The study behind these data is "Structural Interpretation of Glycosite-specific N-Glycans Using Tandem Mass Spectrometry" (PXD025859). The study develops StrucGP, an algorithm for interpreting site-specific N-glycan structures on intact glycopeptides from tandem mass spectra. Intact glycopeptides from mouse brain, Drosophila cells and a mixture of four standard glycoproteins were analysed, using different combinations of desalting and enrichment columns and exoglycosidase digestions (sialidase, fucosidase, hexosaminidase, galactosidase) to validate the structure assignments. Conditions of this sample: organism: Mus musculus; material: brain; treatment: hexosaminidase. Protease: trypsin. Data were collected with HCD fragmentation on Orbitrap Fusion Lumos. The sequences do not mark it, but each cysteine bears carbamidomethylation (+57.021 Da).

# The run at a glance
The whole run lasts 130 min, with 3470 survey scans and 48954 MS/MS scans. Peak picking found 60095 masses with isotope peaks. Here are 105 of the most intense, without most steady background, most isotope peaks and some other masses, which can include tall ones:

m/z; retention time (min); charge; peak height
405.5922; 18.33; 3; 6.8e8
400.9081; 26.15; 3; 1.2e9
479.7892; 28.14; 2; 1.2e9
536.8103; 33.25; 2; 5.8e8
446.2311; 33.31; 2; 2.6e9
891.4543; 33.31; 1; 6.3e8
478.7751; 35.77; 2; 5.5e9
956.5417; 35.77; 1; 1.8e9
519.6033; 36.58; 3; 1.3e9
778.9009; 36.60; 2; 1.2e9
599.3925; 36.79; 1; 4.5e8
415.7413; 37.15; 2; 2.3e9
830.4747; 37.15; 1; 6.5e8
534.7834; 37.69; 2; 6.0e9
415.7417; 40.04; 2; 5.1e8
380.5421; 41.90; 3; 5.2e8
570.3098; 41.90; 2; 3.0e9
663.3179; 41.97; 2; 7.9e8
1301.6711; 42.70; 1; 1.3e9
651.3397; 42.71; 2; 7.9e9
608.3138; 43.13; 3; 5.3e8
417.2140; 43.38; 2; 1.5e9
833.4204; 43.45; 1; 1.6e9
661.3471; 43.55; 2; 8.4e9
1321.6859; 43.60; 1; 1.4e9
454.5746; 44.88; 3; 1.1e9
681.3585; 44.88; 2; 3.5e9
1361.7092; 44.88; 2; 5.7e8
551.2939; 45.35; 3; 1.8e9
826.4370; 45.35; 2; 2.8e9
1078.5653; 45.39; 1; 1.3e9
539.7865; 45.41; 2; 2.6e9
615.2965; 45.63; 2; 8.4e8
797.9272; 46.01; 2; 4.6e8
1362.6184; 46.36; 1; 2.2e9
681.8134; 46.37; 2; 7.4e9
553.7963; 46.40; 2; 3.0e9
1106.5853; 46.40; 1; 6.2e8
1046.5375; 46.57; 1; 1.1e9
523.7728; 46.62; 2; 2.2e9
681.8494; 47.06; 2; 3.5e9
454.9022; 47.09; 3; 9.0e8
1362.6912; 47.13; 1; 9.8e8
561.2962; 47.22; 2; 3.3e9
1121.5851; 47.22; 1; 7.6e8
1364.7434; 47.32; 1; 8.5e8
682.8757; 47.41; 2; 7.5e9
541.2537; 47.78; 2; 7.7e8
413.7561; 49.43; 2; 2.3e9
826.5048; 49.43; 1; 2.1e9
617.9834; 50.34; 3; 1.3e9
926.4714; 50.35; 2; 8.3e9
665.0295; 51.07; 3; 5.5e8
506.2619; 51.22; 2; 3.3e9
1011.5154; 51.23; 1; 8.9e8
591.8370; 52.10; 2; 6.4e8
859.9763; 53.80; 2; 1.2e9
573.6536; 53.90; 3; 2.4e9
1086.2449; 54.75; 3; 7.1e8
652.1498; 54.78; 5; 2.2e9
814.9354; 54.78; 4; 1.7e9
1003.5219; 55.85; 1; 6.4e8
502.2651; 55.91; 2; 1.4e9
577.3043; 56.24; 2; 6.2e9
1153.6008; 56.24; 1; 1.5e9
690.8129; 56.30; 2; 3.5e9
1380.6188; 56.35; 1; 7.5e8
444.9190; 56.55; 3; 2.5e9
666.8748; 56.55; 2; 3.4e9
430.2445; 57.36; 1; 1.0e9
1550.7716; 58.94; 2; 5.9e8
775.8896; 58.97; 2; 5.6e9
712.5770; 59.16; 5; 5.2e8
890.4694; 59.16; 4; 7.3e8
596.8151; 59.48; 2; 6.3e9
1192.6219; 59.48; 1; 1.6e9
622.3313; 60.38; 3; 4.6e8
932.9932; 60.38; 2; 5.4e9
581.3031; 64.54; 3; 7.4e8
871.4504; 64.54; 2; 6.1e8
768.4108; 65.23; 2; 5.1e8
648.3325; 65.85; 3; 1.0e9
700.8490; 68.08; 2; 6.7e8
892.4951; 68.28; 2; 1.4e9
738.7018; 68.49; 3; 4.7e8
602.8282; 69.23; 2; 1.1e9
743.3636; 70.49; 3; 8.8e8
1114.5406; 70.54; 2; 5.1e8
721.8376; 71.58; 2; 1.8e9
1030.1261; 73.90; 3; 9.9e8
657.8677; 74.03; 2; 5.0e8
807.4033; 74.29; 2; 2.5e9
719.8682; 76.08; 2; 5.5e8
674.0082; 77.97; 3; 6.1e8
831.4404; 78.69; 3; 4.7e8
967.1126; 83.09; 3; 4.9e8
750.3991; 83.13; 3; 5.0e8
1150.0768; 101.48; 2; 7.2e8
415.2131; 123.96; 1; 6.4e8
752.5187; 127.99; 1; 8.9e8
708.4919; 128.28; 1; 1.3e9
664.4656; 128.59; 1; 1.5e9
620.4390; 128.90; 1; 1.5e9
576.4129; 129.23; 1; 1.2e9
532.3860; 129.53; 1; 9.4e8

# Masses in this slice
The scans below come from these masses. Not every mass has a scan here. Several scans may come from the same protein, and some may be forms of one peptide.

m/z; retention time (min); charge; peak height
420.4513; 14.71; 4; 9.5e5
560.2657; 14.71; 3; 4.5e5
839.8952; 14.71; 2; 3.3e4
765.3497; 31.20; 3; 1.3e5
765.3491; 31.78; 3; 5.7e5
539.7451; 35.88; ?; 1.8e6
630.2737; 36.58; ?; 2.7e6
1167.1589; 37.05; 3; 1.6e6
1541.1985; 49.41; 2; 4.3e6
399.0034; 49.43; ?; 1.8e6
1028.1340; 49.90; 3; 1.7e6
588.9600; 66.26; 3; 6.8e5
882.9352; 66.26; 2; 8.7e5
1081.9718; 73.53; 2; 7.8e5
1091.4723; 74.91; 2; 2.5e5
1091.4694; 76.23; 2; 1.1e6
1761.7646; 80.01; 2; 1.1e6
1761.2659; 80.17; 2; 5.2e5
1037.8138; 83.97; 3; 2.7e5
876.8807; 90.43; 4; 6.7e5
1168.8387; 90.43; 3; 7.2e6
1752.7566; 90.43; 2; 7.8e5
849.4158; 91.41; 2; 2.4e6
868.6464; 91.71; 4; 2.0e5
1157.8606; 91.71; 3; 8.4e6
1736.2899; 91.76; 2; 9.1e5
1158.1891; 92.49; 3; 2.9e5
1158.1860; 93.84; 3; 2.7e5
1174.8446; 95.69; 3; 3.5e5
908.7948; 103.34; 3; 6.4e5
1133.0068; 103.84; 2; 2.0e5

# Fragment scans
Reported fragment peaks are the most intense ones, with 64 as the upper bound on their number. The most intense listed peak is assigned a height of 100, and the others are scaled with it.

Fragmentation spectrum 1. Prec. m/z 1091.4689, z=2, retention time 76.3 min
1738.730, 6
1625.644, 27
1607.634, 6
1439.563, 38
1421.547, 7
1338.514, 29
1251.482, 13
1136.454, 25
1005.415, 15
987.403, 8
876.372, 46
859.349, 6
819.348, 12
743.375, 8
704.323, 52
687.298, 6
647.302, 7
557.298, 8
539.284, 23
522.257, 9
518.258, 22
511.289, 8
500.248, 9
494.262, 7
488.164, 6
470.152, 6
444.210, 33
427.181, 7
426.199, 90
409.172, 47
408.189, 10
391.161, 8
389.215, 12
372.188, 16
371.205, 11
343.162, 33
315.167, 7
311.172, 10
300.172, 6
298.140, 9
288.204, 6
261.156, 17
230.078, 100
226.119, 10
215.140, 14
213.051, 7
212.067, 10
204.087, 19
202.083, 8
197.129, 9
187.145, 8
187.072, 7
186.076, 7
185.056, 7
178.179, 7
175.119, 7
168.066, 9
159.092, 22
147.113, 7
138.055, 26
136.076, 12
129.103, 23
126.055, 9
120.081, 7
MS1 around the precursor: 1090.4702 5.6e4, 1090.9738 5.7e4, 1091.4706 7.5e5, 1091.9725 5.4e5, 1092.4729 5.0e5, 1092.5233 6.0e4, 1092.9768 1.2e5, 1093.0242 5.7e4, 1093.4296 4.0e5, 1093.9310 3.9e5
Fragment assignments:
- y1 +K, 147.113
- y2 +N, 261.156
- y3 +Q, 389.215
- y4 +E, 518.258
- y5 +E, 647.302
- y6 +G, 704.323
- y7 +D, 819.348
- y8 +G, 876.372
- y9 +Q(deam), 1005.415
- y10 +M, 1136.454
- y11 +D, 1251.482
- y12 +S, 1338.514
- y13 +T, 1439.563
- y14 +W, 1625.644
- y15 +L, 1738.730
- b2 +DN, 230.078
- b3 +L, 343.162
- b4 +T, 444.210
- b5 +L, 557.298
- b6 +W, 743.375
- y1-H2O, 129.103
- y3-H2O, 371.205
- y3-NH3, 372.188
- y4-H2O, 500.248
- y6-NH3, 687.298
- y8-NH3, 859.349
- y9-H2O, 987.403
- y13-H2O, 1421.547
- y14-H2O, 1607.634
- b2-H2O, 212.067
- b2-NH3, 213.051
- b4-H2O, 426.199
- b4-NH3, 427.181
- b5-H2O, 539.284
- a2, 202.083
- a3, 315.167
- internal Q(deam)G, 187.072
- internal LT-CO, 187.145
- internal LT-H2O, 197.129
- internal LT, 215.140
- internal LW, 300.172
- imm(W), 159.092
Candidate sequences:
1. DNLTLWTSDMQ(deam)GDGEEQNK, 99%
Protein: 14-3-3 protein epsilon (Ywhae, P62259)

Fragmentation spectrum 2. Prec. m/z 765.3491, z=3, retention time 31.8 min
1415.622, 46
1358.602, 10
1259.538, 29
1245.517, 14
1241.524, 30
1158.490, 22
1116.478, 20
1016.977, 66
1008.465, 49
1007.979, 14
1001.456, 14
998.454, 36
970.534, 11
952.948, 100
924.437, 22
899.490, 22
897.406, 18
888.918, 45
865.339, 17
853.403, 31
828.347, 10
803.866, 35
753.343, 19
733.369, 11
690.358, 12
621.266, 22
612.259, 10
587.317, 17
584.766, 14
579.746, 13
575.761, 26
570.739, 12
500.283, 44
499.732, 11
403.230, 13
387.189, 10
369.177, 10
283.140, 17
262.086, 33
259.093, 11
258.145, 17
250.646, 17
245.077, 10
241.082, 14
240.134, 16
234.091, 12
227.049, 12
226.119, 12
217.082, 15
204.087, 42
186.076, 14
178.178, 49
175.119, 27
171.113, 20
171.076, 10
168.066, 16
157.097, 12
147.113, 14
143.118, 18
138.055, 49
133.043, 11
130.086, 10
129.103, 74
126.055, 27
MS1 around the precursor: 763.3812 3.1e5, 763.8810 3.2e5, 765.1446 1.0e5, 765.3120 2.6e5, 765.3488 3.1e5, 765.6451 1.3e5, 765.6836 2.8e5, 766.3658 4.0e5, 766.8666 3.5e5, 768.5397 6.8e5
Fragment assignments:
- y1 +R, 175.119
- y13^2, 753.343
- y14^2 +T, 803.866
- y15^2 +V, 853.403
- y16^2 +A, 888.918
- y17^2 +A, 924.437
- y18^2 +G, 952.948
- y19^2 +Q, 1016.977
- b2 +TC, 262.086
- y19-H2O^2, 1007.979
- y19-NH3^2, 1008.465
- a2, 234.091
- internal VTG-H2O, 240.134
- internal VTG, 258.145
- imm(C(cam)), 133.043
Candidate sequences:
1. TCQGAAVTGQQCEGTGEEVRR, 90%
Protein: Adhesion G protein-coupled receptor B3 (Adgrb3, Q80ZF8)

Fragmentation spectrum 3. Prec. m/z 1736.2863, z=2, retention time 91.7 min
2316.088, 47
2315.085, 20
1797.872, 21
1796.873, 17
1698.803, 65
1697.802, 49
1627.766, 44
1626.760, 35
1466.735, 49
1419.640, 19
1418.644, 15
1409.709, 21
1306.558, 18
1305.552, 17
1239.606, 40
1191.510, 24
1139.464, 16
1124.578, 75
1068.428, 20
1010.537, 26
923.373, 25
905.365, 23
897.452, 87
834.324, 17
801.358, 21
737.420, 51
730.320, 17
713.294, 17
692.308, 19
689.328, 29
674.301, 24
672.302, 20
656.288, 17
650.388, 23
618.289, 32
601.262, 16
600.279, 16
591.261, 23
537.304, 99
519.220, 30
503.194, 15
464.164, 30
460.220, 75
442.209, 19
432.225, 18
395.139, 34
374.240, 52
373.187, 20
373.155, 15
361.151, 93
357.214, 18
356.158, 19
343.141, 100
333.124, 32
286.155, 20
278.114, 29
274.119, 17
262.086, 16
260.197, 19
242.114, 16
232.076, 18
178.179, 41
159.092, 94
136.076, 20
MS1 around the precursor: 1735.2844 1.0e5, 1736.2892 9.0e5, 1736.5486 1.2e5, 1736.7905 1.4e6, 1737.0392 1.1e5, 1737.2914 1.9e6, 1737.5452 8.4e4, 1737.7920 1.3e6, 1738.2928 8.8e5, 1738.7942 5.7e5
Fragment assignments:
- y2 +LK, 260.197
- y3 +N, 374.240
- y4 +Y, 537.304
- y5 +I, 650.388
- y6 +S, 737.420
- y7 +C, 897.452
- y8 +I, 1010.537
- y9 +N, 1124.578
- y10 +D, 1239.606
- y12 +GL, 1409.709
- y13 +G, 1466.735
- y14 +C, 1626.760
- y15 +A, 1697.802
- y16 +V, 1796.873
- y21, 2315.085
- b3 +SSW, 361.151
- b4 +V, 460.220
- b5 +M, 591.261
- b6 +T, 692.308
- b8 +CA, 923.373
- y3-NH3, 357.214
- b3-H2O, 343.141
- b4-H2O, 442.209
- b6-H2O, 674.301
- b7-H2O, 834.324
- b8-H2O, 905.365
- b9-H2O, 1068.428
- b10-H2O, 1139.464
- a4, 432.225
- internal CA, 232.076
- internal PSG, 242.114
- internal TC, 262.086
- internal SW, 274.119
- internal NY, 278.114
- internal WV, 286.155
- internal TCA, 333.124
- internal PSGN, 356.158
- internal SWV, 373.187
- internal CAY, 395.139
- internal MTCA, 464.164
- internal DNIC, 503.194
- internal PSGNY, 519.220
- internal PSGNYV, 618.289
- imm(Y), 136.076
- imm(W), 159.092
- y14+i, 1627.766
- y15+i, 1698.803
- y16+i, 1797.872
- y21+i, 2316.088
Candidate sequences:
1. SSWVMTCAYAPSGNYVACGGLDNICSIYNLK, 99%
Protein: Guanine nucleotide-binding protein G(I)/G(S)/G(T) subunit beta-1 (Gnb1, P62874) (or a close relative)

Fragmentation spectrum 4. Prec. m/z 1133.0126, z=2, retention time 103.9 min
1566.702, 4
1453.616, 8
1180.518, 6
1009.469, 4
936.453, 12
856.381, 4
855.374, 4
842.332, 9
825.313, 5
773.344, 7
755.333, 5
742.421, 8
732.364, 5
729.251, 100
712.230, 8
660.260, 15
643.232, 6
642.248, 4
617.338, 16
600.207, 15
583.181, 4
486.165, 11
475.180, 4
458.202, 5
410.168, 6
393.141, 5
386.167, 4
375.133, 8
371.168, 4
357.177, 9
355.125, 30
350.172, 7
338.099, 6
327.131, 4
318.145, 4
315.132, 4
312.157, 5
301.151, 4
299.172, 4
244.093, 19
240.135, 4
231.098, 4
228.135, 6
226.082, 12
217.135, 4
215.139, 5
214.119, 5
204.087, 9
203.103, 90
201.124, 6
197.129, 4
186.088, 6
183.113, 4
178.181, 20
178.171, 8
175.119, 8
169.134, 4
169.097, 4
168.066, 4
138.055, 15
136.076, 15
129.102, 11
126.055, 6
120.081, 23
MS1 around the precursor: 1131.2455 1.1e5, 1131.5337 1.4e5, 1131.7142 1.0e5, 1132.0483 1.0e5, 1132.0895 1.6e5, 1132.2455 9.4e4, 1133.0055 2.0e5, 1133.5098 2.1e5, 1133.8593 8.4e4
Fragment assignments:
- y2 +PS, 203.103
- y3 +F, 350.172
- b2 +(pyro)-QN, 226.082
- b3 +E, 355.125
- b4 +M, 486.165
- b5 +N, 600.207
- b6 +E, 729.251
- b7 +L, 842.332
- b3-NH3, 338.099
- b5-NH3, 583.181
- b6-NH3, 712.230
- b7-NH3, 825.313
- a3, 327.131
- internal IS-H2O, 183.113
- internal GQ, 186.088
- internal IT-H2O, 197.129
- internal IS, 201.124
- internal IT, 215.139
- internal NE, 244.093
- internal NAI, 299.172
- internal NEL, 357.177
- internal GQNA, 371.168
- internal NEM, 375.133
- imm(F), 120.081
Candidate sequences:
1. (pyro)-QNEMNELISDSGQNAITSFPS, 90%
Protein: Gap junction beta-6 protein (Gjb6, P70689)

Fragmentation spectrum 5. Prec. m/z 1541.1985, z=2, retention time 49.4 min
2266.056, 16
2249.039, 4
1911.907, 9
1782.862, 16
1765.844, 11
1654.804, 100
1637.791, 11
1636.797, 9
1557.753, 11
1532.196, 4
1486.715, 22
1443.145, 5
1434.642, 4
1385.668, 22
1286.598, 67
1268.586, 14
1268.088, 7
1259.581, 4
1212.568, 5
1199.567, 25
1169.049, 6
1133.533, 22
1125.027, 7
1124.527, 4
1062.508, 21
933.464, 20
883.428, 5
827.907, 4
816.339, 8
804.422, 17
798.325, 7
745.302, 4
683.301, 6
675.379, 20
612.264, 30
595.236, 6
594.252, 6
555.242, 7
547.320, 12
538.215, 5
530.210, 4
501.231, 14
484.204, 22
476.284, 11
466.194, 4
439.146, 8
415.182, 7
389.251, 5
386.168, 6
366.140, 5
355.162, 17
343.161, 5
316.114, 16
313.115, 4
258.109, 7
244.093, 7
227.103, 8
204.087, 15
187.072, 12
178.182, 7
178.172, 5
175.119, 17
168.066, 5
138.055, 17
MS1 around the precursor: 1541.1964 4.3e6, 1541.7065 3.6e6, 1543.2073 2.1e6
Fragment assignments:
- y1 +R, 175.119
- y3 +TI, 389.251
- y4 +S, 476.284
- y5 +A, 547.320
- y6 +Q, 675.379
- y7 +E, 804.422
- y8 +E, 933.464
- y9 +E, 1062.508
- y10 +H, 1199.567
- y11 +S, 1286.598
- y12 +V, 1385.668
- y13 +T, 1486.715
- y14 +A, 1557.753
- y15 +P, 1654.804
- y15^2, 827.907
- y16 +Q, 1782.862
- y17 +E, 1911.907
- y20 +PEQ, 2266.056
- y20^2, 1133.533
- y21^2 +A, 1169.049
- y22^2 +S, 1212.568
- b2 +GE, 187.072
- b3 +E, 316.114
- b4 +V, 415.182
- b5 +D, 530.210
- b7 +QS, 745.302
- b8 +A, 816.339
- y11-H2O, 1268.586
- y15-H2O, 1636.797
- y15-NH3, 1637.791
- y16-NH3, 1765.844
- y16-NH3^2, 883.428
- y20-NH3, 2249.039
- y20-H2O^2, 1124.527
- y20-NH3^2, 1125.027
- y23-NH3^2, 1268.088
- b8-H2O, 798.325
- precursor-H2O^2, 1532.196
- internal PE, 227.103
- internal DQ, 244.093
- internal EQ, 258.109
- internal VDQ, 343.161
- internal PEQ, 355.162
- internal QEQ, 386.168
- internal PEQE, 484.204
- internal PEQEQ, 612.264
Candidate sequences:
1. GEEVDQSAPEQEQPATVSHEEEQASTIR, 99%
Protein: Band 4.1-like protein 3 (Epb41l3, Q9WV92)

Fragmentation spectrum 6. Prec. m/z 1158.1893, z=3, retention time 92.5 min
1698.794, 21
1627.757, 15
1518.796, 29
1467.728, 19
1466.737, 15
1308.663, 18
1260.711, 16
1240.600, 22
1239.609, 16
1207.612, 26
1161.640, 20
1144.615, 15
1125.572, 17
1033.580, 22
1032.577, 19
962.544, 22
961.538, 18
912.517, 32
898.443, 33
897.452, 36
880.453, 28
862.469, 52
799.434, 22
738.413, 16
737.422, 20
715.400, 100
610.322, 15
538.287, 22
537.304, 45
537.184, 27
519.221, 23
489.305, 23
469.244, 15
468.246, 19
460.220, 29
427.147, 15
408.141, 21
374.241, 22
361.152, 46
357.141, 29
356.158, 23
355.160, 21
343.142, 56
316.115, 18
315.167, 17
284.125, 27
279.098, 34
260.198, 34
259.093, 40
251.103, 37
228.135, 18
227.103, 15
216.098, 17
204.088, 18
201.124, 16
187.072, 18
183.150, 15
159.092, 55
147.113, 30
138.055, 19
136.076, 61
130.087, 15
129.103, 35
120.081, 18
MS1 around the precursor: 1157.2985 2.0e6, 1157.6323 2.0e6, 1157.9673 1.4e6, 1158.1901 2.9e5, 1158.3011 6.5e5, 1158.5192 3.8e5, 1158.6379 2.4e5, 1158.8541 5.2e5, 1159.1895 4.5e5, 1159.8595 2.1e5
Against scan 3, the neutral mass is about 0.99 Da heavier. Recurring here: scan 3's b3, b4, y2, y3, y4, y6 and y7. Shifted by that mass: scan 3's y9 to 1125.572, y10 to 1240.600, y13 to 1467.728, y14 to 1627.757, y15 to 1698.794.
Fragment assignments:
- y1 +K, 147.113
- y2 +L, 260.198
- y3 +N, 374.241
- y4 +Y, 537.304
- y6 +SI, 737.422
- y7 +C, 897.452
- y9 +N(deam)I, 1125.572
- y10 +D, 1240.600
- y13 +GGL, 1467.728
- y14 +C, 1627.757
- y15 +A, 1698.794
- b3 +SSW, 361.152
- b4 +V, 460.220
- y1-H2O, 129.103
- y1-NH3, 130.087
- b3-H2O, 343.142
- internal GGL, 228.135
- internal PSGN, 356.158
- internal PSGNY, 519.221
- imm(Y), 136.076
- imm(W), 159.092
Candidate sequences:
1. SSWVMTCAYAPSGNYVACGGLDN(deam)ICSIYNLK, 85%
2. something unlisted, 15%
Protein: Guanine nucleotide-binding protein G(I)/G(S)/G(T) subunit beta-1 (Gnb1, P62874) (or a close relative)

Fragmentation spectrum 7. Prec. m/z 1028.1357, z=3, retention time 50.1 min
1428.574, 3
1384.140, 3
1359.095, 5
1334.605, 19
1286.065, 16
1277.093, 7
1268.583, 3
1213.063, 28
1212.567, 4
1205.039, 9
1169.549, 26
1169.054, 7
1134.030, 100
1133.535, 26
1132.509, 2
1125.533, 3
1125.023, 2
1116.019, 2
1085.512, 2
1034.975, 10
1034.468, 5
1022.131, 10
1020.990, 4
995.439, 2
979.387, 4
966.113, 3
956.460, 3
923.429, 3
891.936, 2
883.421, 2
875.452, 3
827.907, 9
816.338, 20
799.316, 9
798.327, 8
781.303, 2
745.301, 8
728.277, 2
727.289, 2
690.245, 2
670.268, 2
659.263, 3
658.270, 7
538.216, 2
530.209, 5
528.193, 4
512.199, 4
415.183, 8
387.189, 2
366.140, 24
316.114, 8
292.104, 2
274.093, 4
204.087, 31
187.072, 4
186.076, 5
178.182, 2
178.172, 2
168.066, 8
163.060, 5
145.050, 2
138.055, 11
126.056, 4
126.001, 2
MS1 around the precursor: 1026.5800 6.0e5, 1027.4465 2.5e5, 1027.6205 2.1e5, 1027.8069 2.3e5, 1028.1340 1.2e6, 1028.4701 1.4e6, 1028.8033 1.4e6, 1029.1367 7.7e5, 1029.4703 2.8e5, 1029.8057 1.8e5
Relative to scan 5, the neutral mass is about 1.00 Da heavier. The peaks in common include that scan's b2, b3, b4, b5, b7, b8 and y15^2. Moved by the same mass, divided by the ion's charge: that scan's y20^2 to 1134.030, y21^2 to 1169.549, y22^2 to 1213.063.
Fragment assignments:
- y15^2, 827.907
- y16^2 +Q, 891.936
- y17^2 +E, 956.460
- y20^2 +PEQ(deam), 1134.030
- y21^2 +A, 1169.549
- y22^2 +S, 1213.063
- y23^2 +Q, 1277.093
- y24^2 +D, 1334.605
- y25^2 +V, 1384.140
- y26^3 +E, 966.113
- b2 +GE, 187.072
- b3 +E, 316.114
- b4 +V, 415.183
- b5 +D, 530.209
- b6 +Q, 658.270
- b7 +S, 745.301
- b8 +A, 816.338
- b13, 1428.574
- y11-H2O, 1268.583
- y16-NH3^2, 883.421
- y20-H2O^2, 1125.023
- b5-H2O, 512.199
- b7-H2O, 727.289
- b7-NH3, 728.277
- b8-H2O, 798.327
- b8-NH3, 799.316
- a4, 387.189
- precursor-H2O^3, 1022.131
- y20-H2O^2+i, 1125.533
Candidate sequences:
1. GEEVDQSAPEQ(deam)EQPATVSHEEEQASTIR, 85%
2. something unlisted, 15%
Protein: Band 4.1-like protein 3 (Epb41l3, Q9WV92)

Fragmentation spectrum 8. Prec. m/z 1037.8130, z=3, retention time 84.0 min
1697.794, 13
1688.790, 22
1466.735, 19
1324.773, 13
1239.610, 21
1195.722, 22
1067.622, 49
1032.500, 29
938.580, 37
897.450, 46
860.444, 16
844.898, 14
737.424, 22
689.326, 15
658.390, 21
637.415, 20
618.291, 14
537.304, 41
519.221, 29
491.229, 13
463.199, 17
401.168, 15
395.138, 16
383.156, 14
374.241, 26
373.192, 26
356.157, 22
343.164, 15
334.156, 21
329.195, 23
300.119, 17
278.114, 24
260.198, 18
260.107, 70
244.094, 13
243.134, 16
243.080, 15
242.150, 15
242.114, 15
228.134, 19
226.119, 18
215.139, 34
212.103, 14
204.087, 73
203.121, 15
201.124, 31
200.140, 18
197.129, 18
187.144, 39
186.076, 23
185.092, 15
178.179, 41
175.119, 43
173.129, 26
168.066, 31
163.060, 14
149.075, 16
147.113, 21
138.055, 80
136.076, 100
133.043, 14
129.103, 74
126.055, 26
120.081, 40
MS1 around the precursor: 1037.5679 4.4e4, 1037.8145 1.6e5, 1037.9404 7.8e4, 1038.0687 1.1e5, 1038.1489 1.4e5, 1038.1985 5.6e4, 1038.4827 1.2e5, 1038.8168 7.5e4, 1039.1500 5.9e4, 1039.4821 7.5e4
Relative to scan 3, the neutral mass is about 360.14 Da lighter. The peaks in common include scan 3's y2, y3, y4, y6, y7, y10, y13 and y15.
Fragment assignments:
- y1 +K, 147.113
- y2 +L, 260.198
- y3 +N, 374.241
- y4 +Y, 537.304
- y6 +SI, 737.424
- y7 +C, 897.450
- y10 +DNI, 1239.610
- y13 +GGL, 1466.735
- y15 +AC, 1697.794
- y1-H2O, 129.103
- a2, 203.121
- imm(C(cam)), 133.043
- imm(Y), 136.076
Candidate sequences:
1. VMTCAYAPSGNYVACGGLDNICSIYNLK, 90%
Protein: Guanine nucleotide-binding protein G(I)/G(S)/G(T) subunit beta-1 (Gnb1, P62874) (or a close relative)

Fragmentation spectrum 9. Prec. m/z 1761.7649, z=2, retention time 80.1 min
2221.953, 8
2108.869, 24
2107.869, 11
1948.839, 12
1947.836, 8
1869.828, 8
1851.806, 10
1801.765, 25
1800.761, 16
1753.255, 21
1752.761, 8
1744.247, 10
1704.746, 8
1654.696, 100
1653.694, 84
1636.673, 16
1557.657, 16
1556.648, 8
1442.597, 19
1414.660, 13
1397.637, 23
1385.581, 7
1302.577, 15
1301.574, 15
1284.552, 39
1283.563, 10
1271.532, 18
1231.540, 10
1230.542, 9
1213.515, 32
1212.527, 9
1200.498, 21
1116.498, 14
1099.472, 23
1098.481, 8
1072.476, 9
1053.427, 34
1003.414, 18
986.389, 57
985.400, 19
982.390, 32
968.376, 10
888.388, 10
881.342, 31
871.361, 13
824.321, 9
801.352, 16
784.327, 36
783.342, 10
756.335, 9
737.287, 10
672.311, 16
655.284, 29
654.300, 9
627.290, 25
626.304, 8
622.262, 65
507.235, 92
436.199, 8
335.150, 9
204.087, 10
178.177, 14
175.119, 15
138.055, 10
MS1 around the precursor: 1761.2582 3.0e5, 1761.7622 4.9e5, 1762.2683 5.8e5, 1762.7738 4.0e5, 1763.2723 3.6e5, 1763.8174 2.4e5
Fragment assignments:
- y1 +R, 175.119
- y2 +C, 335.150
- y3 +T, 436.199
- y4 +A, 507.235
- y5 +D, 622.262
- y6 +D, 737.287
- y7 +S, 824.321
- y8 +G, 881.342
- y9 +T, 982.390
- y10 +A, 1053.427
- y11 +F, 1200.498
- y12 +A, 1271.532
- y13 +N, 1385.581
- y14 +G, 1442.597
- y15 +N, 1556.648
- y16 +P, 1653.694
- y17 +F, 1800.761
- y18 +F, 1947.836
- y19 +C, 2107.869
- b6, 672.311
- b7 +E, 801.352
- b8 +S, 888.388
- b9 +D, 1003.414
- b10 +I, 1116.498
- b11 +N, 1230.542
- b12 +A, 1301.574
- b13 +I, 1414.660
- y16-NH3, 1636.673
- b6-H2O, 654.300
- b6-NH3, 655.284
- b7-H2O, 783.342
- b7-NH3, 784.327
- b8-NH3, 871.361
- b9-H2O, 985.400
- b9-NH3, 986.389
- b10-H2O, 1098.481
- b10-NH3, 1099.472
- b11-H2O, 1212.527
- b11-NH3, 1213.515
- b12-H2O, 1283.563
- b12-NH3, 1284.552
- b13-NH3, 1397.637
- b14-NH3, 1557.657
- b15-NH3, 1704.746
- b16-NH3, 1851.806
- b17-NH3, 1948.839
- precursor-NH3^2, 1752.761
- b11+i, 1231.540
- b12+i, 1302.577
- y16+i, 1654.696
- precursor-NH3^2+i, 1753.255
- y17+i, 1801.765
- y19+i, 2108.869
Candidate sequences:
1. QTFTGHESDINAICFFPNGNAFATGSDDATCR isolated at M+1, 55%
2. something unlisted, 45%
Protein: Guanine nucleotide-binding protein G(I)/G(S)/G(T) subunit beta-1 (Gnb1, P62874), if the peptide is right

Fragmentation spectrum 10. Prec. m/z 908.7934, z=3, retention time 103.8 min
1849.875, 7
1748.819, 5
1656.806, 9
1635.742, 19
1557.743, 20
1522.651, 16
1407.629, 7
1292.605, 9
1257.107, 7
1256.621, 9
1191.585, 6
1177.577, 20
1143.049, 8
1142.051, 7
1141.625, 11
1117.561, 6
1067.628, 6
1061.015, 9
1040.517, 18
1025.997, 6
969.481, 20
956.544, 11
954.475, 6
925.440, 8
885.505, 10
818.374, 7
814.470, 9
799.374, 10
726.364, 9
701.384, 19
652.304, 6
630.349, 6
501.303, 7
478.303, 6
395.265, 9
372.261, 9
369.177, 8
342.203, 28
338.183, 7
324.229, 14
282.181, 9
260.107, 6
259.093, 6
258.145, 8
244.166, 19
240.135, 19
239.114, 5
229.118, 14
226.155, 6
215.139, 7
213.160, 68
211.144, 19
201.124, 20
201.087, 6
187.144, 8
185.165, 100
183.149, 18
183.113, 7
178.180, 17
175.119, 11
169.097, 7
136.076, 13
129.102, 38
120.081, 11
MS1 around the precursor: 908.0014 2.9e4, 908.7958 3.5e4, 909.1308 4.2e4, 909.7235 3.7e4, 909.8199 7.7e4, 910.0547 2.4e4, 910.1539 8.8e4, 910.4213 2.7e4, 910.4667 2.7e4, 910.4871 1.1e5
Fragment assignments:
- y1 +R, 175.119
- y11, 1292.605
- y12 +D, 1407.629
- y13 +D, 1522.651
- y14 +L, 1635.742
- y14^2, 818.374
- y15 +L, 1748.819
- y18^2 +KSS, 1025.997
- y22^2, 1256.621
- b2 +LV, 213.160
- a2, 185.165
- internal LLD, 342.203
- imm(Y), 136.076
Candidate sequences:
1. LVGQLYKSSLLDDLLTESEDMAQR, 75%
2. something unlisted, 25%
Protein: Dynamin-1-like protein (Dnm1l, Q8K1M6), if the peptide is right

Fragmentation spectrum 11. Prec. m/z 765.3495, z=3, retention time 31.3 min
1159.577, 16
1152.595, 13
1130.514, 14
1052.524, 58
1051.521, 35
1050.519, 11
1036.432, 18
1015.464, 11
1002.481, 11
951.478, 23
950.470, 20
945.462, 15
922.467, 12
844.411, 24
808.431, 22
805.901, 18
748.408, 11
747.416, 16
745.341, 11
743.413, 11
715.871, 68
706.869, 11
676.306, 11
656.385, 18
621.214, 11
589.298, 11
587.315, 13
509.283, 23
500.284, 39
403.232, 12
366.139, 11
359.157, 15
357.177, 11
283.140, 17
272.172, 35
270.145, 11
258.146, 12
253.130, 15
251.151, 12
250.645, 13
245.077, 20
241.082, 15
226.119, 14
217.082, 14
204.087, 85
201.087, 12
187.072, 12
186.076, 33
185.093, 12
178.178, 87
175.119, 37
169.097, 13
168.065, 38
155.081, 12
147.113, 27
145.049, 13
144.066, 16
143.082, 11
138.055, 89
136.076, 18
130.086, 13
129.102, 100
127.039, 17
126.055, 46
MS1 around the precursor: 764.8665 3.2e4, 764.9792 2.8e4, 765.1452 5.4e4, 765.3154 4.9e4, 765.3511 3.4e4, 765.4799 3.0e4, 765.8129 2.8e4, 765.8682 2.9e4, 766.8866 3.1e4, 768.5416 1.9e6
Fragment assignments:
- y1 +R, 175.119
- y3 +EV, 403.232
- y5 +GE, 589.298
- y9, 1036.432
- b7, 745.341
- b8 +V, 844.411
- b9 +T, 945.462
- b10 +G, 1002.481
- b3-NH3^2, 201.087
Candidate sequences:
1. RTCQGAAVTGQQCEGTGEEVR, 90%
Protein: Adhesion G protein-coupled receptor B3 (Adgrb3, Q80ZF8)

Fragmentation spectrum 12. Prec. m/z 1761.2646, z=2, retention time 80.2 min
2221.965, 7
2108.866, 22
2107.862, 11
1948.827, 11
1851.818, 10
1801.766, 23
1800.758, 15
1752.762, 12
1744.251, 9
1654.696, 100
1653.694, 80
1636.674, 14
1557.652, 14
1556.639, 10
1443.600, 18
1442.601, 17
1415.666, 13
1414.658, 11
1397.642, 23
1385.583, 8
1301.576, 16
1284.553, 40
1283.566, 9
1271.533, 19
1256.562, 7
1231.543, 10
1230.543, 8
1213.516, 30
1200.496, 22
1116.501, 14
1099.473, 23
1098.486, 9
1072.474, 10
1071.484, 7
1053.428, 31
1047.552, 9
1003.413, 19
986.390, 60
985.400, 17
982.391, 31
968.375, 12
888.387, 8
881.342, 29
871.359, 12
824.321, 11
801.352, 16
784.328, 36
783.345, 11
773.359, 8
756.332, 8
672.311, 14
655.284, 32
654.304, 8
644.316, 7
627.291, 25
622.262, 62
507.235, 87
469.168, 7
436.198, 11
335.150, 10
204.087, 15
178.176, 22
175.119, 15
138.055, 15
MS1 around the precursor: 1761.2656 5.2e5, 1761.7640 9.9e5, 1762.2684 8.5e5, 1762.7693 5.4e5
Fragment assignments:
- y1 +R, 175.119
- y2 +C, 335.150
- y3 +T, 436.198
- y4 +A, 507.235
- y5 +D, 622.262
- y7 +SD, 824.321
- y8 +G, 881.342
- y9 +T, 982.391
- y10 +A, 1053.428
- y11 +F, 1200.496
- y12 +A, 1271.533
- y13 +N, 1385.583
- y14 +G, 1442.601
- y15 +N, 1556.639
- y16 +P, 1653.694
- y17 +F, 1800.758
- y19 +CF, 2107.862
- b6, 672.311
- b7 +E, 801.352
- b8 +S, 888.387
- b9 +D, 1003.413
- b10 +I, 1116.501
- b11 +N, 1230.543
- b12 +A, 1301.576
- b13 +I, 1414.658
- y16-NH3, 1636.674
- b6-H2O, 654.304
- b6-NH3, 655.284
- b7-H2O, 783.345
- b7-NH3, 784.328
- b8-NH3, 871.359
- b9-H2O, 985.400
- b9-NH3, 986.390
- b10-H2O, 1098.486
- b10-NH3, 1099.473
- b11-NH3, 1213.516
- b12-H2O, 1283.566
- b12-NH3, 1284.553
- b13-NH3, 1397.642
- b14-NH3, 1557.652
- b16-NH3, 1851.818
- a6, 644.316
- a7, 773.359
- precursor-NH3^2, 1752.762
- internal HESD, 469.168
- b11+i, 1231.543
- b13+i, 1415.666
- y14+i, 1443.600
- y16+i, 1654.696
- y17+i, 1801.766
- y19+i, 2108.866
Candidate sequences:
1. QTFTGHESDINAICFFPNGNAFATGSDDATCR, 99%
Protein: Guanine nucleotide-binding protein G(I)/G(S)/G(T) subunit beta-1 (Gnb1, P62874)

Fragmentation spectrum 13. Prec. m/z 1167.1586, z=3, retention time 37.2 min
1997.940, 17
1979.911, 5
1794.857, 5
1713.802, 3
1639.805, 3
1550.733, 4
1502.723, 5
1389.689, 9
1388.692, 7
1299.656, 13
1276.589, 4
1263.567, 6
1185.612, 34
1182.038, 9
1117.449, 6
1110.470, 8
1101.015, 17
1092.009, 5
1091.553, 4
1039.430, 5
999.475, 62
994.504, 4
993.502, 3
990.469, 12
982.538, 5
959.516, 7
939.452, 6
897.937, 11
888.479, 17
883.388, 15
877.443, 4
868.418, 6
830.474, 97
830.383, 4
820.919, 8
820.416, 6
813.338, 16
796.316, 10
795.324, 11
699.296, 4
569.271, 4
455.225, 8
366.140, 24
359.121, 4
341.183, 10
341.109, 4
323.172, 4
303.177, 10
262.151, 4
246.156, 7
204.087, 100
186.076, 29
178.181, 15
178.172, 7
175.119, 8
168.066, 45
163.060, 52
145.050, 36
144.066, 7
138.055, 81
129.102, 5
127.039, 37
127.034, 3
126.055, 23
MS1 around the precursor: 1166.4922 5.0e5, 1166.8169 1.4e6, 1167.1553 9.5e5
Fragment assignments:
- y1 +R, 175.119
- y2 +S, 262.151
- y9, 982.538
- b3 +EDN, 359.121
- b6 +PDK, 699.296
- b7 +N, 813.338
- b9 +PE, 1039.430
- b10 +A, 1110.470
- b3-H2O, 341.109
- b7-H2O, 795.324
- b7-NH3, 796.316
- HexNAc fragment oxonium, 138.055
- HexNAc fragment oxonium, 144.066
- HexNAc-2H2O oxonium, 168.066
- HexNAc-H2O oxonium, 186.076
- HexNAc oxonium, 204.087
- HexHexNAc oxonium, 366.140
- Y0^2, 897.937
- Y1^2, 999.475
- Y2^2, 1101.015
- Y3^2, 1182.038
- Y0, 1794.857
- Y1, 1997.940
- internal PDK, 341.183
- internal NPDK, 455.225
Candidate sequences:
1. EDNPDKNPEAPLN(HexNAc2Hex8)VSR isolated at M+2, 90%
Protein: Semaphorin-7A (Sema7a, Q9QUR8)

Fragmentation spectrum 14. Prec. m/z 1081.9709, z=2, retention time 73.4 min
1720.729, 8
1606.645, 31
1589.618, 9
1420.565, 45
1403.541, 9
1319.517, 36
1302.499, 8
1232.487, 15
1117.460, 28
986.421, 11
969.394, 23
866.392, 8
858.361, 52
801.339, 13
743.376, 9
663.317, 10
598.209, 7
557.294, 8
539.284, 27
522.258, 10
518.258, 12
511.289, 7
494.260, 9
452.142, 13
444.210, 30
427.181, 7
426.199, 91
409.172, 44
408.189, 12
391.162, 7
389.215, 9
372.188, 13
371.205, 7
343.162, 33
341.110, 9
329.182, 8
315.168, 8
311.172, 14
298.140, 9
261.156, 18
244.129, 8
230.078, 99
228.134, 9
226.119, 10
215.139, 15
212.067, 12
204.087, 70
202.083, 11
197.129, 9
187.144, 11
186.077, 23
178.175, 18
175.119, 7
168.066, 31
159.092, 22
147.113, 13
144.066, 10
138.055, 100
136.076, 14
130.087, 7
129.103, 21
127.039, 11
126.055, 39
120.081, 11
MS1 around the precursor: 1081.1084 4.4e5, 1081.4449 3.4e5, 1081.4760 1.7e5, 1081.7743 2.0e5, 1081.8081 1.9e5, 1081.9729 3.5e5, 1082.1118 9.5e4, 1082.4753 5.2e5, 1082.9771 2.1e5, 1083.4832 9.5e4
Relative to scan 1, the neutral mass is about 19.00 Da lighter. Recurring here: that scan's b3, b4, b5, b6, y1, y2, y3 and y4. Shifted by that mass: that scan's y9 to 986.421, y10 to 1117.460, y11 to 1232.487, y12 to 1319.517, y13 to 1420.565.
Fragment assignments:
- y1 +K, 147.113
- y2 +N, 261.156
- y3 +Q, 389.215
- y4 +E, 518.258
- y7 +D(-h2o)GE, 801.339
- y8 +G, 858.361
- y9 +Q, 986.421
- y10 +M, 1117.460
- y11 +D, 1232.487
- y12 +S, 1319.517
- y13 +T, 1420.565
- y14 +W, 1606.645
- b2 +DN, 230.078
- b3 +L, 343.162
- b4 +T, 444.210
- b5 +L, 557.294
- b6 +W, 743.376
- y1-H2O, 129.103
- y1-NH3, 130.087
- y2-NH3, 244.129
- y3-H2O, 371.205
- y3-NH3, 372.188
- y9-NH3, 969.394
- y12-NH3, 1302.499
- y13-NH3, 1403.541
- y14-NH3, 1589.618
- b2-H2O, 212.067
- b4-H2O, 426.199
- b4-NH3, 427.181
- b5-H2O, 539.284
- a2, 202.083
- a3, 315.168
- internal LT-CO, 187.144
- internal LT-H2O, 197.129
- internal LT, 215.139
- internal NL, 228.134
- internal NLT-H2O, 311.172
- internal NLT, 329.182
- internal GD(-h2o)GE, 341.110
- imm(W), 159.092
Candidate sequences:
1. DNLTLWTSDMQGD(-h2o)GEEQNK, 75%
2. DNLTLWTSDMQGDGE(-h2o)EQNK, 15%
3. something unlisted, 10%
Protein: 14-3-3 protein epsilon (Ywhae, P62259)

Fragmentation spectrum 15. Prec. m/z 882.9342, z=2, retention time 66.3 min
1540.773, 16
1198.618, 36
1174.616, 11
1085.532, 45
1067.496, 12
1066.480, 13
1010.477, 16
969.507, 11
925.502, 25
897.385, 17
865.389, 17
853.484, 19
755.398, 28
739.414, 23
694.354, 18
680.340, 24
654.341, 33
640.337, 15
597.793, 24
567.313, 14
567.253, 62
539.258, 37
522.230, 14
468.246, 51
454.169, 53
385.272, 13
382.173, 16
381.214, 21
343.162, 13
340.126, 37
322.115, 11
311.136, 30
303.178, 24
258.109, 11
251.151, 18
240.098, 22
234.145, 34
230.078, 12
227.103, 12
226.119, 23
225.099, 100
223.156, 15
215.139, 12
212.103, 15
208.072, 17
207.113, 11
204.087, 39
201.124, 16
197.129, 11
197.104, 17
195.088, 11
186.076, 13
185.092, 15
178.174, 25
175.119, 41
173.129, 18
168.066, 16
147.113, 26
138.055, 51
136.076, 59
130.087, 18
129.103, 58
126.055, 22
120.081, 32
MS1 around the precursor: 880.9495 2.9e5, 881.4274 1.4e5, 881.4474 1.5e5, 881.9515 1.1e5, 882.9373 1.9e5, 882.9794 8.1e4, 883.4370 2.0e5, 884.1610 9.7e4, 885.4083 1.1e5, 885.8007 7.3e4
Fragment assignments:
- y1 +K, 147.113
- y2 +S, 234.145
- y3 +F, 381.214
- y4 +S, 468.246
- y5 +V, 567.313
- y6 +S, 654.341
- y7 +T, 755.398
- y9 +GI, 925.502
- y10 +C, 1085.532
- y11 +I, 1198.618
- y14 +DNI, 1540.773
- b2 +SH, 225.099
- b3 +D, 340.126
- b4 +N, 454.169
- b5 +I, 567.253
- b6 +I, 680.340
- b8 +CG, 897.385
- b9 +I, 1010.477
- y1-H2O, 129.103
- y1-NH3, 130.087
- b3-H2O, 322.115
- a2, 197.104
- a5, 539.258
- internal IT-H2O, 197.129
- internal IT, 215.139
- internal DN, 230.078
- internal DNI, 343.162
- imm(F), 120.081
Candidate sequences:
1. SHDNIICGITSVSFSK, 99%
Protein: Guanine nucleotide-binding protein G(I)/G(S)/G(T) subunit beta-1 (Gnb1, P62874)

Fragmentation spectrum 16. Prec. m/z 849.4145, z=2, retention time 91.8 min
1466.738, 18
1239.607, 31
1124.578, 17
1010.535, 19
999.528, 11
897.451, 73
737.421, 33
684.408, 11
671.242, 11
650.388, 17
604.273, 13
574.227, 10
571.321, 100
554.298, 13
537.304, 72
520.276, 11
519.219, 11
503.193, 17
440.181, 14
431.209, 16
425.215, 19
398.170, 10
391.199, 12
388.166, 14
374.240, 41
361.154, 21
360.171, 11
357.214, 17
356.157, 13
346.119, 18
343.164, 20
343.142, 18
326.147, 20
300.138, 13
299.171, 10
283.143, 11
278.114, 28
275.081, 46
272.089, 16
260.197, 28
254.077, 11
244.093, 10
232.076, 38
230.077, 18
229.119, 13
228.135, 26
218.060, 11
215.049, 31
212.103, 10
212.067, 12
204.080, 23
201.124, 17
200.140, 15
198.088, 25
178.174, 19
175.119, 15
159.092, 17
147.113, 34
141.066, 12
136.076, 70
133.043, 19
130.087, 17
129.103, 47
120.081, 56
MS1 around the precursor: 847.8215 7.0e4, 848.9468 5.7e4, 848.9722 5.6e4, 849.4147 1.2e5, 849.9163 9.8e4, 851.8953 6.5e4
Compared with scan 8, this peptide measures about 1413.60 Da lighter. Shared peaks include that scan's y1, y2, y3, y4, y6, y7, y10 and y13.
Fragment assignments:
- y1 +K, 147.113
- y2 +L, 260.197
- y3 +N, 374.240
- y4 +Y, 537.304
- y5 +I, 650.388
- y6 +S, 737.421
- y7 +C, 897.451
- y8 +I, 1010.535
- y9 +N, 1124.578
- y10 +D, 1239.607
- y13 +GGL, 1466.738
- b2 +AC, 232.076
- b4 +GG, 346.119
- b6 +LD, 574.227
- y1-H2O, 129.103
- y1-NH3, 130.087
- y3-NH3, 357.214
- y4-NH3, 520.276
- b7-NH3, 671.242
- a2, 204.080
- internal NI-CO, 200.140
- internal SI, 201.124
- internal CG, 218.060
- internal NI, 228.135
- internal LD, 229.119
- internal DN, 230.077
- internal CGG, 275.081
- internal YN, 278.114
- internal ICS-H2O, 343.142
- internal LDN, 343.164
- internal ICS, 361.154
- internal NIC, 388.166
- internal IYN, 391.199
- internal DNIC, 503.193
- imm(C(cam)), 133.043
- imm(Y), 136.076
Candidate sequences:
1. ACGGLDNICSIYNLK, 90%
Protein: Guanine nucleotide-binding protein G(I)/G(S)/G(T) subunit beta-1 (Gnb1, P62874) (or a close relative)

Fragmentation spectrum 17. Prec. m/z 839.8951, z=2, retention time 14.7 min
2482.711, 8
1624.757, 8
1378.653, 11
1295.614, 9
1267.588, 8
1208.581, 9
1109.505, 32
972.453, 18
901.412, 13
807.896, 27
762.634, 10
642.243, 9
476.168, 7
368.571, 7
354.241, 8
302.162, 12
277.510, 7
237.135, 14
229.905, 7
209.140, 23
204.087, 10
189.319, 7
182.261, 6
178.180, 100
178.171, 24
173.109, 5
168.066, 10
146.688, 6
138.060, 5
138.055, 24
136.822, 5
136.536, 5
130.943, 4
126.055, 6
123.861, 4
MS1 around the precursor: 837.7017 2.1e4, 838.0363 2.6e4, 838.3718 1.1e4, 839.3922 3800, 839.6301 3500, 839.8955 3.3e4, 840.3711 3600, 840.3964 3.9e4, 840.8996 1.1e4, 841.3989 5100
Fragment assignments:
- y9, 901.412
- y10 +A, 972.453
- y11 +H, 1109.505
- y12 +V, 1208.581
- y13 +S, 1295.614
- b2 +HV, 237.135
- y14-CH4SO, 1378.653
- a2, 209.140
- precursor-CH4SO^2, 807.896
Candidate sequences:
1. HVM(ox)SVHASGDASHTAR, 90%
Protein: Band 4.1-like protein 3 (Epb41l3, Q9WV92)

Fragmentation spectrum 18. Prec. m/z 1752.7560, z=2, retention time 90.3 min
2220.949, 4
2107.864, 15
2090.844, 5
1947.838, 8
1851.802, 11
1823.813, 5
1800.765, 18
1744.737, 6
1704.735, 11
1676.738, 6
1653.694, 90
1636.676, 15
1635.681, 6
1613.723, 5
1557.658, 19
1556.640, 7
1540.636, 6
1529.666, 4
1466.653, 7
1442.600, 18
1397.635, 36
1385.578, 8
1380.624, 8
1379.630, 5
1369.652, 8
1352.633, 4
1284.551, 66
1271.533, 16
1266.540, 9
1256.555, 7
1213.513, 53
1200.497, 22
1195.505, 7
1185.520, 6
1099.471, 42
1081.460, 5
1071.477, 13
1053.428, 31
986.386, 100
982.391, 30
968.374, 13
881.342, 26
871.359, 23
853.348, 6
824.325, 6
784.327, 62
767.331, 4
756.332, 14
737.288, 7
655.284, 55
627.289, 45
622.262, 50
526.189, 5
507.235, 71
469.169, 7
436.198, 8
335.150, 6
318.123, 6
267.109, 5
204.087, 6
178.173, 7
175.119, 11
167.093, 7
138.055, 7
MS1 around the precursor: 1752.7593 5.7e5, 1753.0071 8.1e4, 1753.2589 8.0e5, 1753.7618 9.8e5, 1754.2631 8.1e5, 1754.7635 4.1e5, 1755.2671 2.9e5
Against scan 12, the neutral mass is about 17.02 Da lighter. Shared peaks include scan 12's y11, y12, y13, y14, y15, y16, y17 and y19. Shifted by that mass: that scan's b6 to 655.284, b7 to 784.327, b8 to 871.359, b9 to 986.386, b10 to 1099.471.
Fragment assignments:
- y1 +R, 175.119
- y2 +C, 335.150
- y3 +T, 436.198
- y4 +A, 507.235
- y5 +D, 622.262
- y6 +D, 737.288
- y7 +S, 824.325
- y8 +G, 881.342
- y9 +T, 982.391
- y10 +A, 1053.428
- y11 +F, 1200.497
- y12 +A, 1271.533
- y13 +N, 1385.578
- y14 +G, 1442.600
- y15 +N, 1556.640
- y16 +P, 1653.694
- y17 +F, 1800.765
- y18 +F, 1947.838
- y19 +C, 2107.864
- y20 +I, 2220.949
- b6, 655.284
- b7 +E, 784.327
- b8 +S, 871.359
- b9 +D, 986.386
- b10 +I, 1099.471
- b11 +N, 1213.513
- b12 +A, 1284.551
- b13 +I, 1397.635
- b14 +C, 1557.658
- b15 +F, 1704.735
- b16 +F, 1851.802
- y2-NH3, 318.123
- y16-H2O, 1635.681
- y16-NH3, 1636.676
- y19-NH3, 2090.844
- b8-H2O, 853.348
- b9-H2O, 968.374
- b10-H2O, 1081.460
- b11-H2O, 1195.505
- b12-H2O, 1266.540
- b13-H2O, 1379.630
- b14-NH3, 1540.636
- a6, 627.289
- a7, 756.332
- a10, 1071.477
- a11, 1185.520
- a12, 1256.555
- a14, 1529.666
- a15, 1676.738
- a16, 1823.813
- internal HE, 267.109
- internal HESD, 469.169
- b13-H2O+i, 1380.624
Candidate sequences:
1. (pyro)-QTFTGHESDINAICFFPNGNAFATGSDDATCR, 99%
Protein: Guanine nucleotide-binding protein G(I)/G(S)/G(T) subunit beta-1 (Gnb1, P62874)

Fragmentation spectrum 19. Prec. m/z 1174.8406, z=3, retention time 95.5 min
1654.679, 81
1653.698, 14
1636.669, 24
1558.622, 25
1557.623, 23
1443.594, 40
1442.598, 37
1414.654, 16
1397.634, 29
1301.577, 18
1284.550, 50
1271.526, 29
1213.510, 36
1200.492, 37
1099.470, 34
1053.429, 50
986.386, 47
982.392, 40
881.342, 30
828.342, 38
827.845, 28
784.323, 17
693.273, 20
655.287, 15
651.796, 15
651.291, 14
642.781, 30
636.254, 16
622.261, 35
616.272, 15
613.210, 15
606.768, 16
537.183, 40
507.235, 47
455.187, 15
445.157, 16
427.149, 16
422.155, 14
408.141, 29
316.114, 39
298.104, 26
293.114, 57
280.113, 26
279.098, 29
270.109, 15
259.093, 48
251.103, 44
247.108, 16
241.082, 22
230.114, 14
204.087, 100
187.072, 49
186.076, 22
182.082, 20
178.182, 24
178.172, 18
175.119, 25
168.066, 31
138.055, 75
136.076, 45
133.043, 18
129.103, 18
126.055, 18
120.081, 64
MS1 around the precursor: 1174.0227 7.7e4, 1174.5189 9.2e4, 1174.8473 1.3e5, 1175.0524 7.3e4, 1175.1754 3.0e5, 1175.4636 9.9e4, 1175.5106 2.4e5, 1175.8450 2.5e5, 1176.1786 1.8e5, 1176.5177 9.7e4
Compared with scan 12, the neutral mass is about 0.99 Da heavier. Shared peaks include that scan's y4, y5, y8, y9, y10, y11, y12 and y14. Moved by the same mass: that scan's y15 to 1557.623, y16 to 1654.679.
Fragment assignments:
- y1 +R, 175.119
- y4 +ATC, 507.235
- y5 +D, 622.261
- y8 +GSD, 881.342
- y9 +T, 982.392
- y10 +A, 1053.429
- y11 +F, 1200.492
- y12 +A, 1271.526
- y14 +GN, 1442.598
- y15 +N(deam), 1557.623
- y16 +P, 1654.679
- y16^2, 827.845
- b2 +QT, 230.114
- b12, 1301.577
- b12^2, 651.291
- b13 +I, 1414.654
- y16-H2O, 1636.669
- b6-NH3, 655.287
- b7-NH3, 784.323
- b9-NH3, 986.386
- b10-NH3, 1099.470
- b11-NH3, 1213.510
- b11-H2O^2, 606.768
- b12-NH3, 1284.550
- b12-NH3^2, 642.781
- b13-NH3, 1397.634
- internal DA, 187.072
- internal PN(deam)G, 270.109
- internal PN(deam)GNA, 455.187
- imm(F), 120.081
- imm(C(cam)), 133.043
- b12^2+i, 651.796
- y16^2+i, 828.342
- y14+i, 1443.594
- y15+i, 1558.622
Candidate sequences:
1. QTFTGHESDINAICFFPN(deam)GNAFATGSDDATCR, 85%
2. something unlisted, 15%
Protein: Guanine nucleotide-binding protein G(I)/G(S)/G(T) subunit beta-1 (Gnb1, P62874)

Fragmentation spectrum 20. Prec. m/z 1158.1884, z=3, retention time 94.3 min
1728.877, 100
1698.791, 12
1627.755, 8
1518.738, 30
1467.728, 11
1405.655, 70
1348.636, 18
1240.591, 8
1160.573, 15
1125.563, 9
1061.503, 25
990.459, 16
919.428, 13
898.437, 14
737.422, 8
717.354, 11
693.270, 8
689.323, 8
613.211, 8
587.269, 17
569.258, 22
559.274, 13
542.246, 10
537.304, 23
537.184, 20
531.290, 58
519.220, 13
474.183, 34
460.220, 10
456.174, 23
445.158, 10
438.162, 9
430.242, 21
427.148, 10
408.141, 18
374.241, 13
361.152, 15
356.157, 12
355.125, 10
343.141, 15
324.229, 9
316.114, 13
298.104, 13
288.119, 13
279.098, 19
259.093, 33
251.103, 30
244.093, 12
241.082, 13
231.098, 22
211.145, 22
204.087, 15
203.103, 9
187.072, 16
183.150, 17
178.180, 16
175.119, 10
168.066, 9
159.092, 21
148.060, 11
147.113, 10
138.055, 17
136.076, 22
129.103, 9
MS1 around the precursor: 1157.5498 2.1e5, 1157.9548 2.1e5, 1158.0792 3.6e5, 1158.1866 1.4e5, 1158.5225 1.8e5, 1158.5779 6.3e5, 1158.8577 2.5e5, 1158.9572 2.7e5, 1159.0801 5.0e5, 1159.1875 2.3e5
The same precursor as scan 6, but 2 min later. The peaks in common include scan 6's y3, y4, y6, y9, y10, y13, y14 and y15.
Fragment assignments:
- y1 +K, 147.113
- y3 +NL, 374.241
- y4 +Y, 537.304
- y6 +SI, 737.422
- y9 +N(deam)IC, 1125.563
- y10 +D, 1240.591
- y13 +GGL, 1467.728
- y14 +C, 1627.755
- y15 +A, 1698.791
- b3 +SSW, 361.152
- b4 +V, 460.220
- y1-H2O, 129.103
- b3-H2O, 343.141
- imm(Y), 136.076
- imm(W), 159.092
Candidate sequences:
1. SSWVMTCAYAPSGNYVACGGLDN(deam)ICSIYNLK, 85%
2. something unlisted, 15%
Protein: Guanine nucleotide-binding protein G(I)/G(S)/G(T) subunit beta-1 (Gnb1, P62874) (or a close relative)

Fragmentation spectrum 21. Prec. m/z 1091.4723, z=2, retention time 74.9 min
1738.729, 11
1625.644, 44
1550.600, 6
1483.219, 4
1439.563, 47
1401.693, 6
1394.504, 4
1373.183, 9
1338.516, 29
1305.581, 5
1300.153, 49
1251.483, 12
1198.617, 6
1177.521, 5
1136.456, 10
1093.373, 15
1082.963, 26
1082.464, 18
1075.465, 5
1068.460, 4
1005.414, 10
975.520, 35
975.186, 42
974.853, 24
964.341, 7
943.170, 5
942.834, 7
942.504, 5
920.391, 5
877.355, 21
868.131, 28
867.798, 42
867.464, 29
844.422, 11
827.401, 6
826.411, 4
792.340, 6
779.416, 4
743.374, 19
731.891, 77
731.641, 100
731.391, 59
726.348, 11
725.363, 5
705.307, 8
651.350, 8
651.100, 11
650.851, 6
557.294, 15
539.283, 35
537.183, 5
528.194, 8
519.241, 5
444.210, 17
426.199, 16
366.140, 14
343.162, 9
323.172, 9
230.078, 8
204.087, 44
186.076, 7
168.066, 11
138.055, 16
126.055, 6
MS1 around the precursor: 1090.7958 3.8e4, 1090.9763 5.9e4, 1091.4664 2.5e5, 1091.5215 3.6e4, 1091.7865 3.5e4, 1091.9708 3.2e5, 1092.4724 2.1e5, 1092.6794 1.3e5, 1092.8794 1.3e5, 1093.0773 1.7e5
The same precursor as scan 1. A modification may sit on another residue here, which would move the fragments between the two sites. Shared peaks include that scan's b6, y9, y10, y11, y12, y13, y14 and y15.
Fragment assignments:
- y4, 519.241
- y6 +GE, 705.307
- y8 +GD, 877.355
- y9 +Q, 1005.414
- y10 +M, 1136.456
- y11 +D, 1251.483
- y12 +S, 1338.516
- y13 +T, 1439.563
- y14 +W, 1625.644
- y15 +L, 1738.729
- y16^2 +T, 920.391
- b2 +DN, 230.078
- b3 +L, 343.162
- b4 +T, 444.210
- b5 +L, 557.294
- b6 +W, 743.374
- b7 +T, 844.422
- b10 +SDM, 1177.521
- b11 +Q, 1305.581
- b4-H2O, 426.199
- b5-H2O, 539.283
- b6-H2O, 725.363
- b6-NH3, 726.348
- b7-H2O, 826.411
- b7-NH3, 827.401
- precursor-H2O^2, 1082.464
- precursor-NH3^2, 1082.963
Candidate sequences:
1. DNLTLWTSDMQGDGEEQN(deam)K, 70%
2. DNLTLWTSDMQGDGEEQ(deam)NK, 25%
Protein: 14-3-3 protein epsilon (Ywhae, P62259)

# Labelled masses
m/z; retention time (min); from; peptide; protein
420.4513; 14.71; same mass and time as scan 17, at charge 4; HVM(ox)SVHASGDASHTAR; Epb41l3
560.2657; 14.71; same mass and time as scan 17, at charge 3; HVM(ox)SVHASGDASHTAR; Epb41l3
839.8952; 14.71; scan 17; HVM(ox)SVHASGDASHTAR; Epb41l3
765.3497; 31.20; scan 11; RTCQGAAVTGQQCEGTGEEVR; Adgrb3
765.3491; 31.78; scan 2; TCQGAAVTGQQCEGTGEEVRR; Adgrb3
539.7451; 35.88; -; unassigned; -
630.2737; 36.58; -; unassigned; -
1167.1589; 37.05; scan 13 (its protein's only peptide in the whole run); EDNPDKNPEAPLN(HexNAc2Hex8)VSR isolated at M+2; Sema7a (rests on one peptide)
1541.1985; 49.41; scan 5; GEEVDQSAPEQEQPATVSHEEEQASTIR; Epb41l3
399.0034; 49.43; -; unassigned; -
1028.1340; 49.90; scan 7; GEEVDQSAPEQ(deam)EQPATVSHEEEQASTIR; Epb41l3
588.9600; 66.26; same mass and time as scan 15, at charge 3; SHDNIICGITSVSFSK; Gnb1
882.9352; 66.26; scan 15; SHDNIICGITSVSFSK; Gnb1
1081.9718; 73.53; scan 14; DNLTLWTSDMQGD(-h2o)GEEQNK (site uncertain); Ywhae
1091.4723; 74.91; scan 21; DNLTLWTSDMQGDGEEQN(deam)K (site uncertain); Ywhae
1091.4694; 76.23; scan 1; DNLTLWTSDMQ(deam)GDGEEQNK; Ywhae
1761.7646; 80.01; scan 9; QTFTGHESDINAICFFPNGNAFATGSDDATCR isolated at M+1 (uncertain); Gnb1, if the peptide is right
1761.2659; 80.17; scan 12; QTFTGHESDINAICFFPNGNAFATGSDDATCR; Gnb1
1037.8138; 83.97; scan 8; VMTCAYAPSGNYVACGGLDNICSIYNLK; Gnb1 (or a close relative)
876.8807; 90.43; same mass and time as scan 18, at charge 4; (pyro)-QTFTGHESDINAICFFPNGNAFATGSDDATCR; Gnb1
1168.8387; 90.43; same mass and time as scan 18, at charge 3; (pyro)-QTFTGHESDINAICFFPNGNAFATGSDDATCR; Gnb1
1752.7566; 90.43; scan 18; (pyro)-QTFTGHESDINAICFFPNGNAFATGSDDATCR; Gnb1
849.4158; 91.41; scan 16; ACGGLDNICSIYNLK; Gnb1 (or a close relative)
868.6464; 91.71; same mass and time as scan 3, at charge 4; SSWVMTCAYAPSGNYVACGGLDNICSIYNLK; Gnb1 (or a close relative)
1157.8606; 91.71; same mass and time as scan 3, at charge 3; SSWVMTCAYAPSGNYVACGGLDNICSIYNLK; Gnb1 (or a close relative)
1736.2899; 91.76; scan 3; SSWVMTCAYAPSGNYVACGGLDNICSIYNLK; Gnb1 (or a close relative)
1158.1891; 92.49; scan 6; SSWVMTCAYAPSGNYVACGGLDN(deam)ICSIYNLK; Gnb1 (or a close relative)
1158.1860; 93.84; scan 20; SSWVMTCAYAPSGNYVACGGLDN(deam)ICSIYNLK; Gnb1 (or a close relative)
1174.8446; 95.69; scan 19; QTFTGHESDINAICFFPN(deam)GNAFATGSDDATCR; Gnb1
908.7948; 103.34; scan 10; LVGQLYKSSLLDDLLTESEDMAQR (uncertain); Dnm1l, if the peptide is right
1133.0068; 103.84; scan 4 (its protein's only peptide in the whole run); (pyro)-QNEMNELISDSGQNAITSFPS; Gjb6 (rests on one peptide)

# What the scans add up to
- Scans 2 and 11: 2 peptides of Adhesion G protein-coupled receptor B3 (Adgrb3, Q80ZF8). These scans cover residues 480-501 of its 1522 residues.
- Scans 3, 6, 8, 12, 15, 16, 18, 19 and 20: 5 peptides of Guanine nucleotide-binding protein G(I)/G(S)/G(T) subunit beta-1 (Gnb1, P62874). These scans cover residues 97-127, 220-251 and 265-280 of its 340 residues. 3 of the peptides could also come from a close relative. Scan 9 may belong here too.
- Scans 5, 7 and 17: 2 peptides of Band 4.1-like protein 3 (Epb41l3, Q9WV92). These scans cover residues 701-716 and 750-777 of its 929 residues.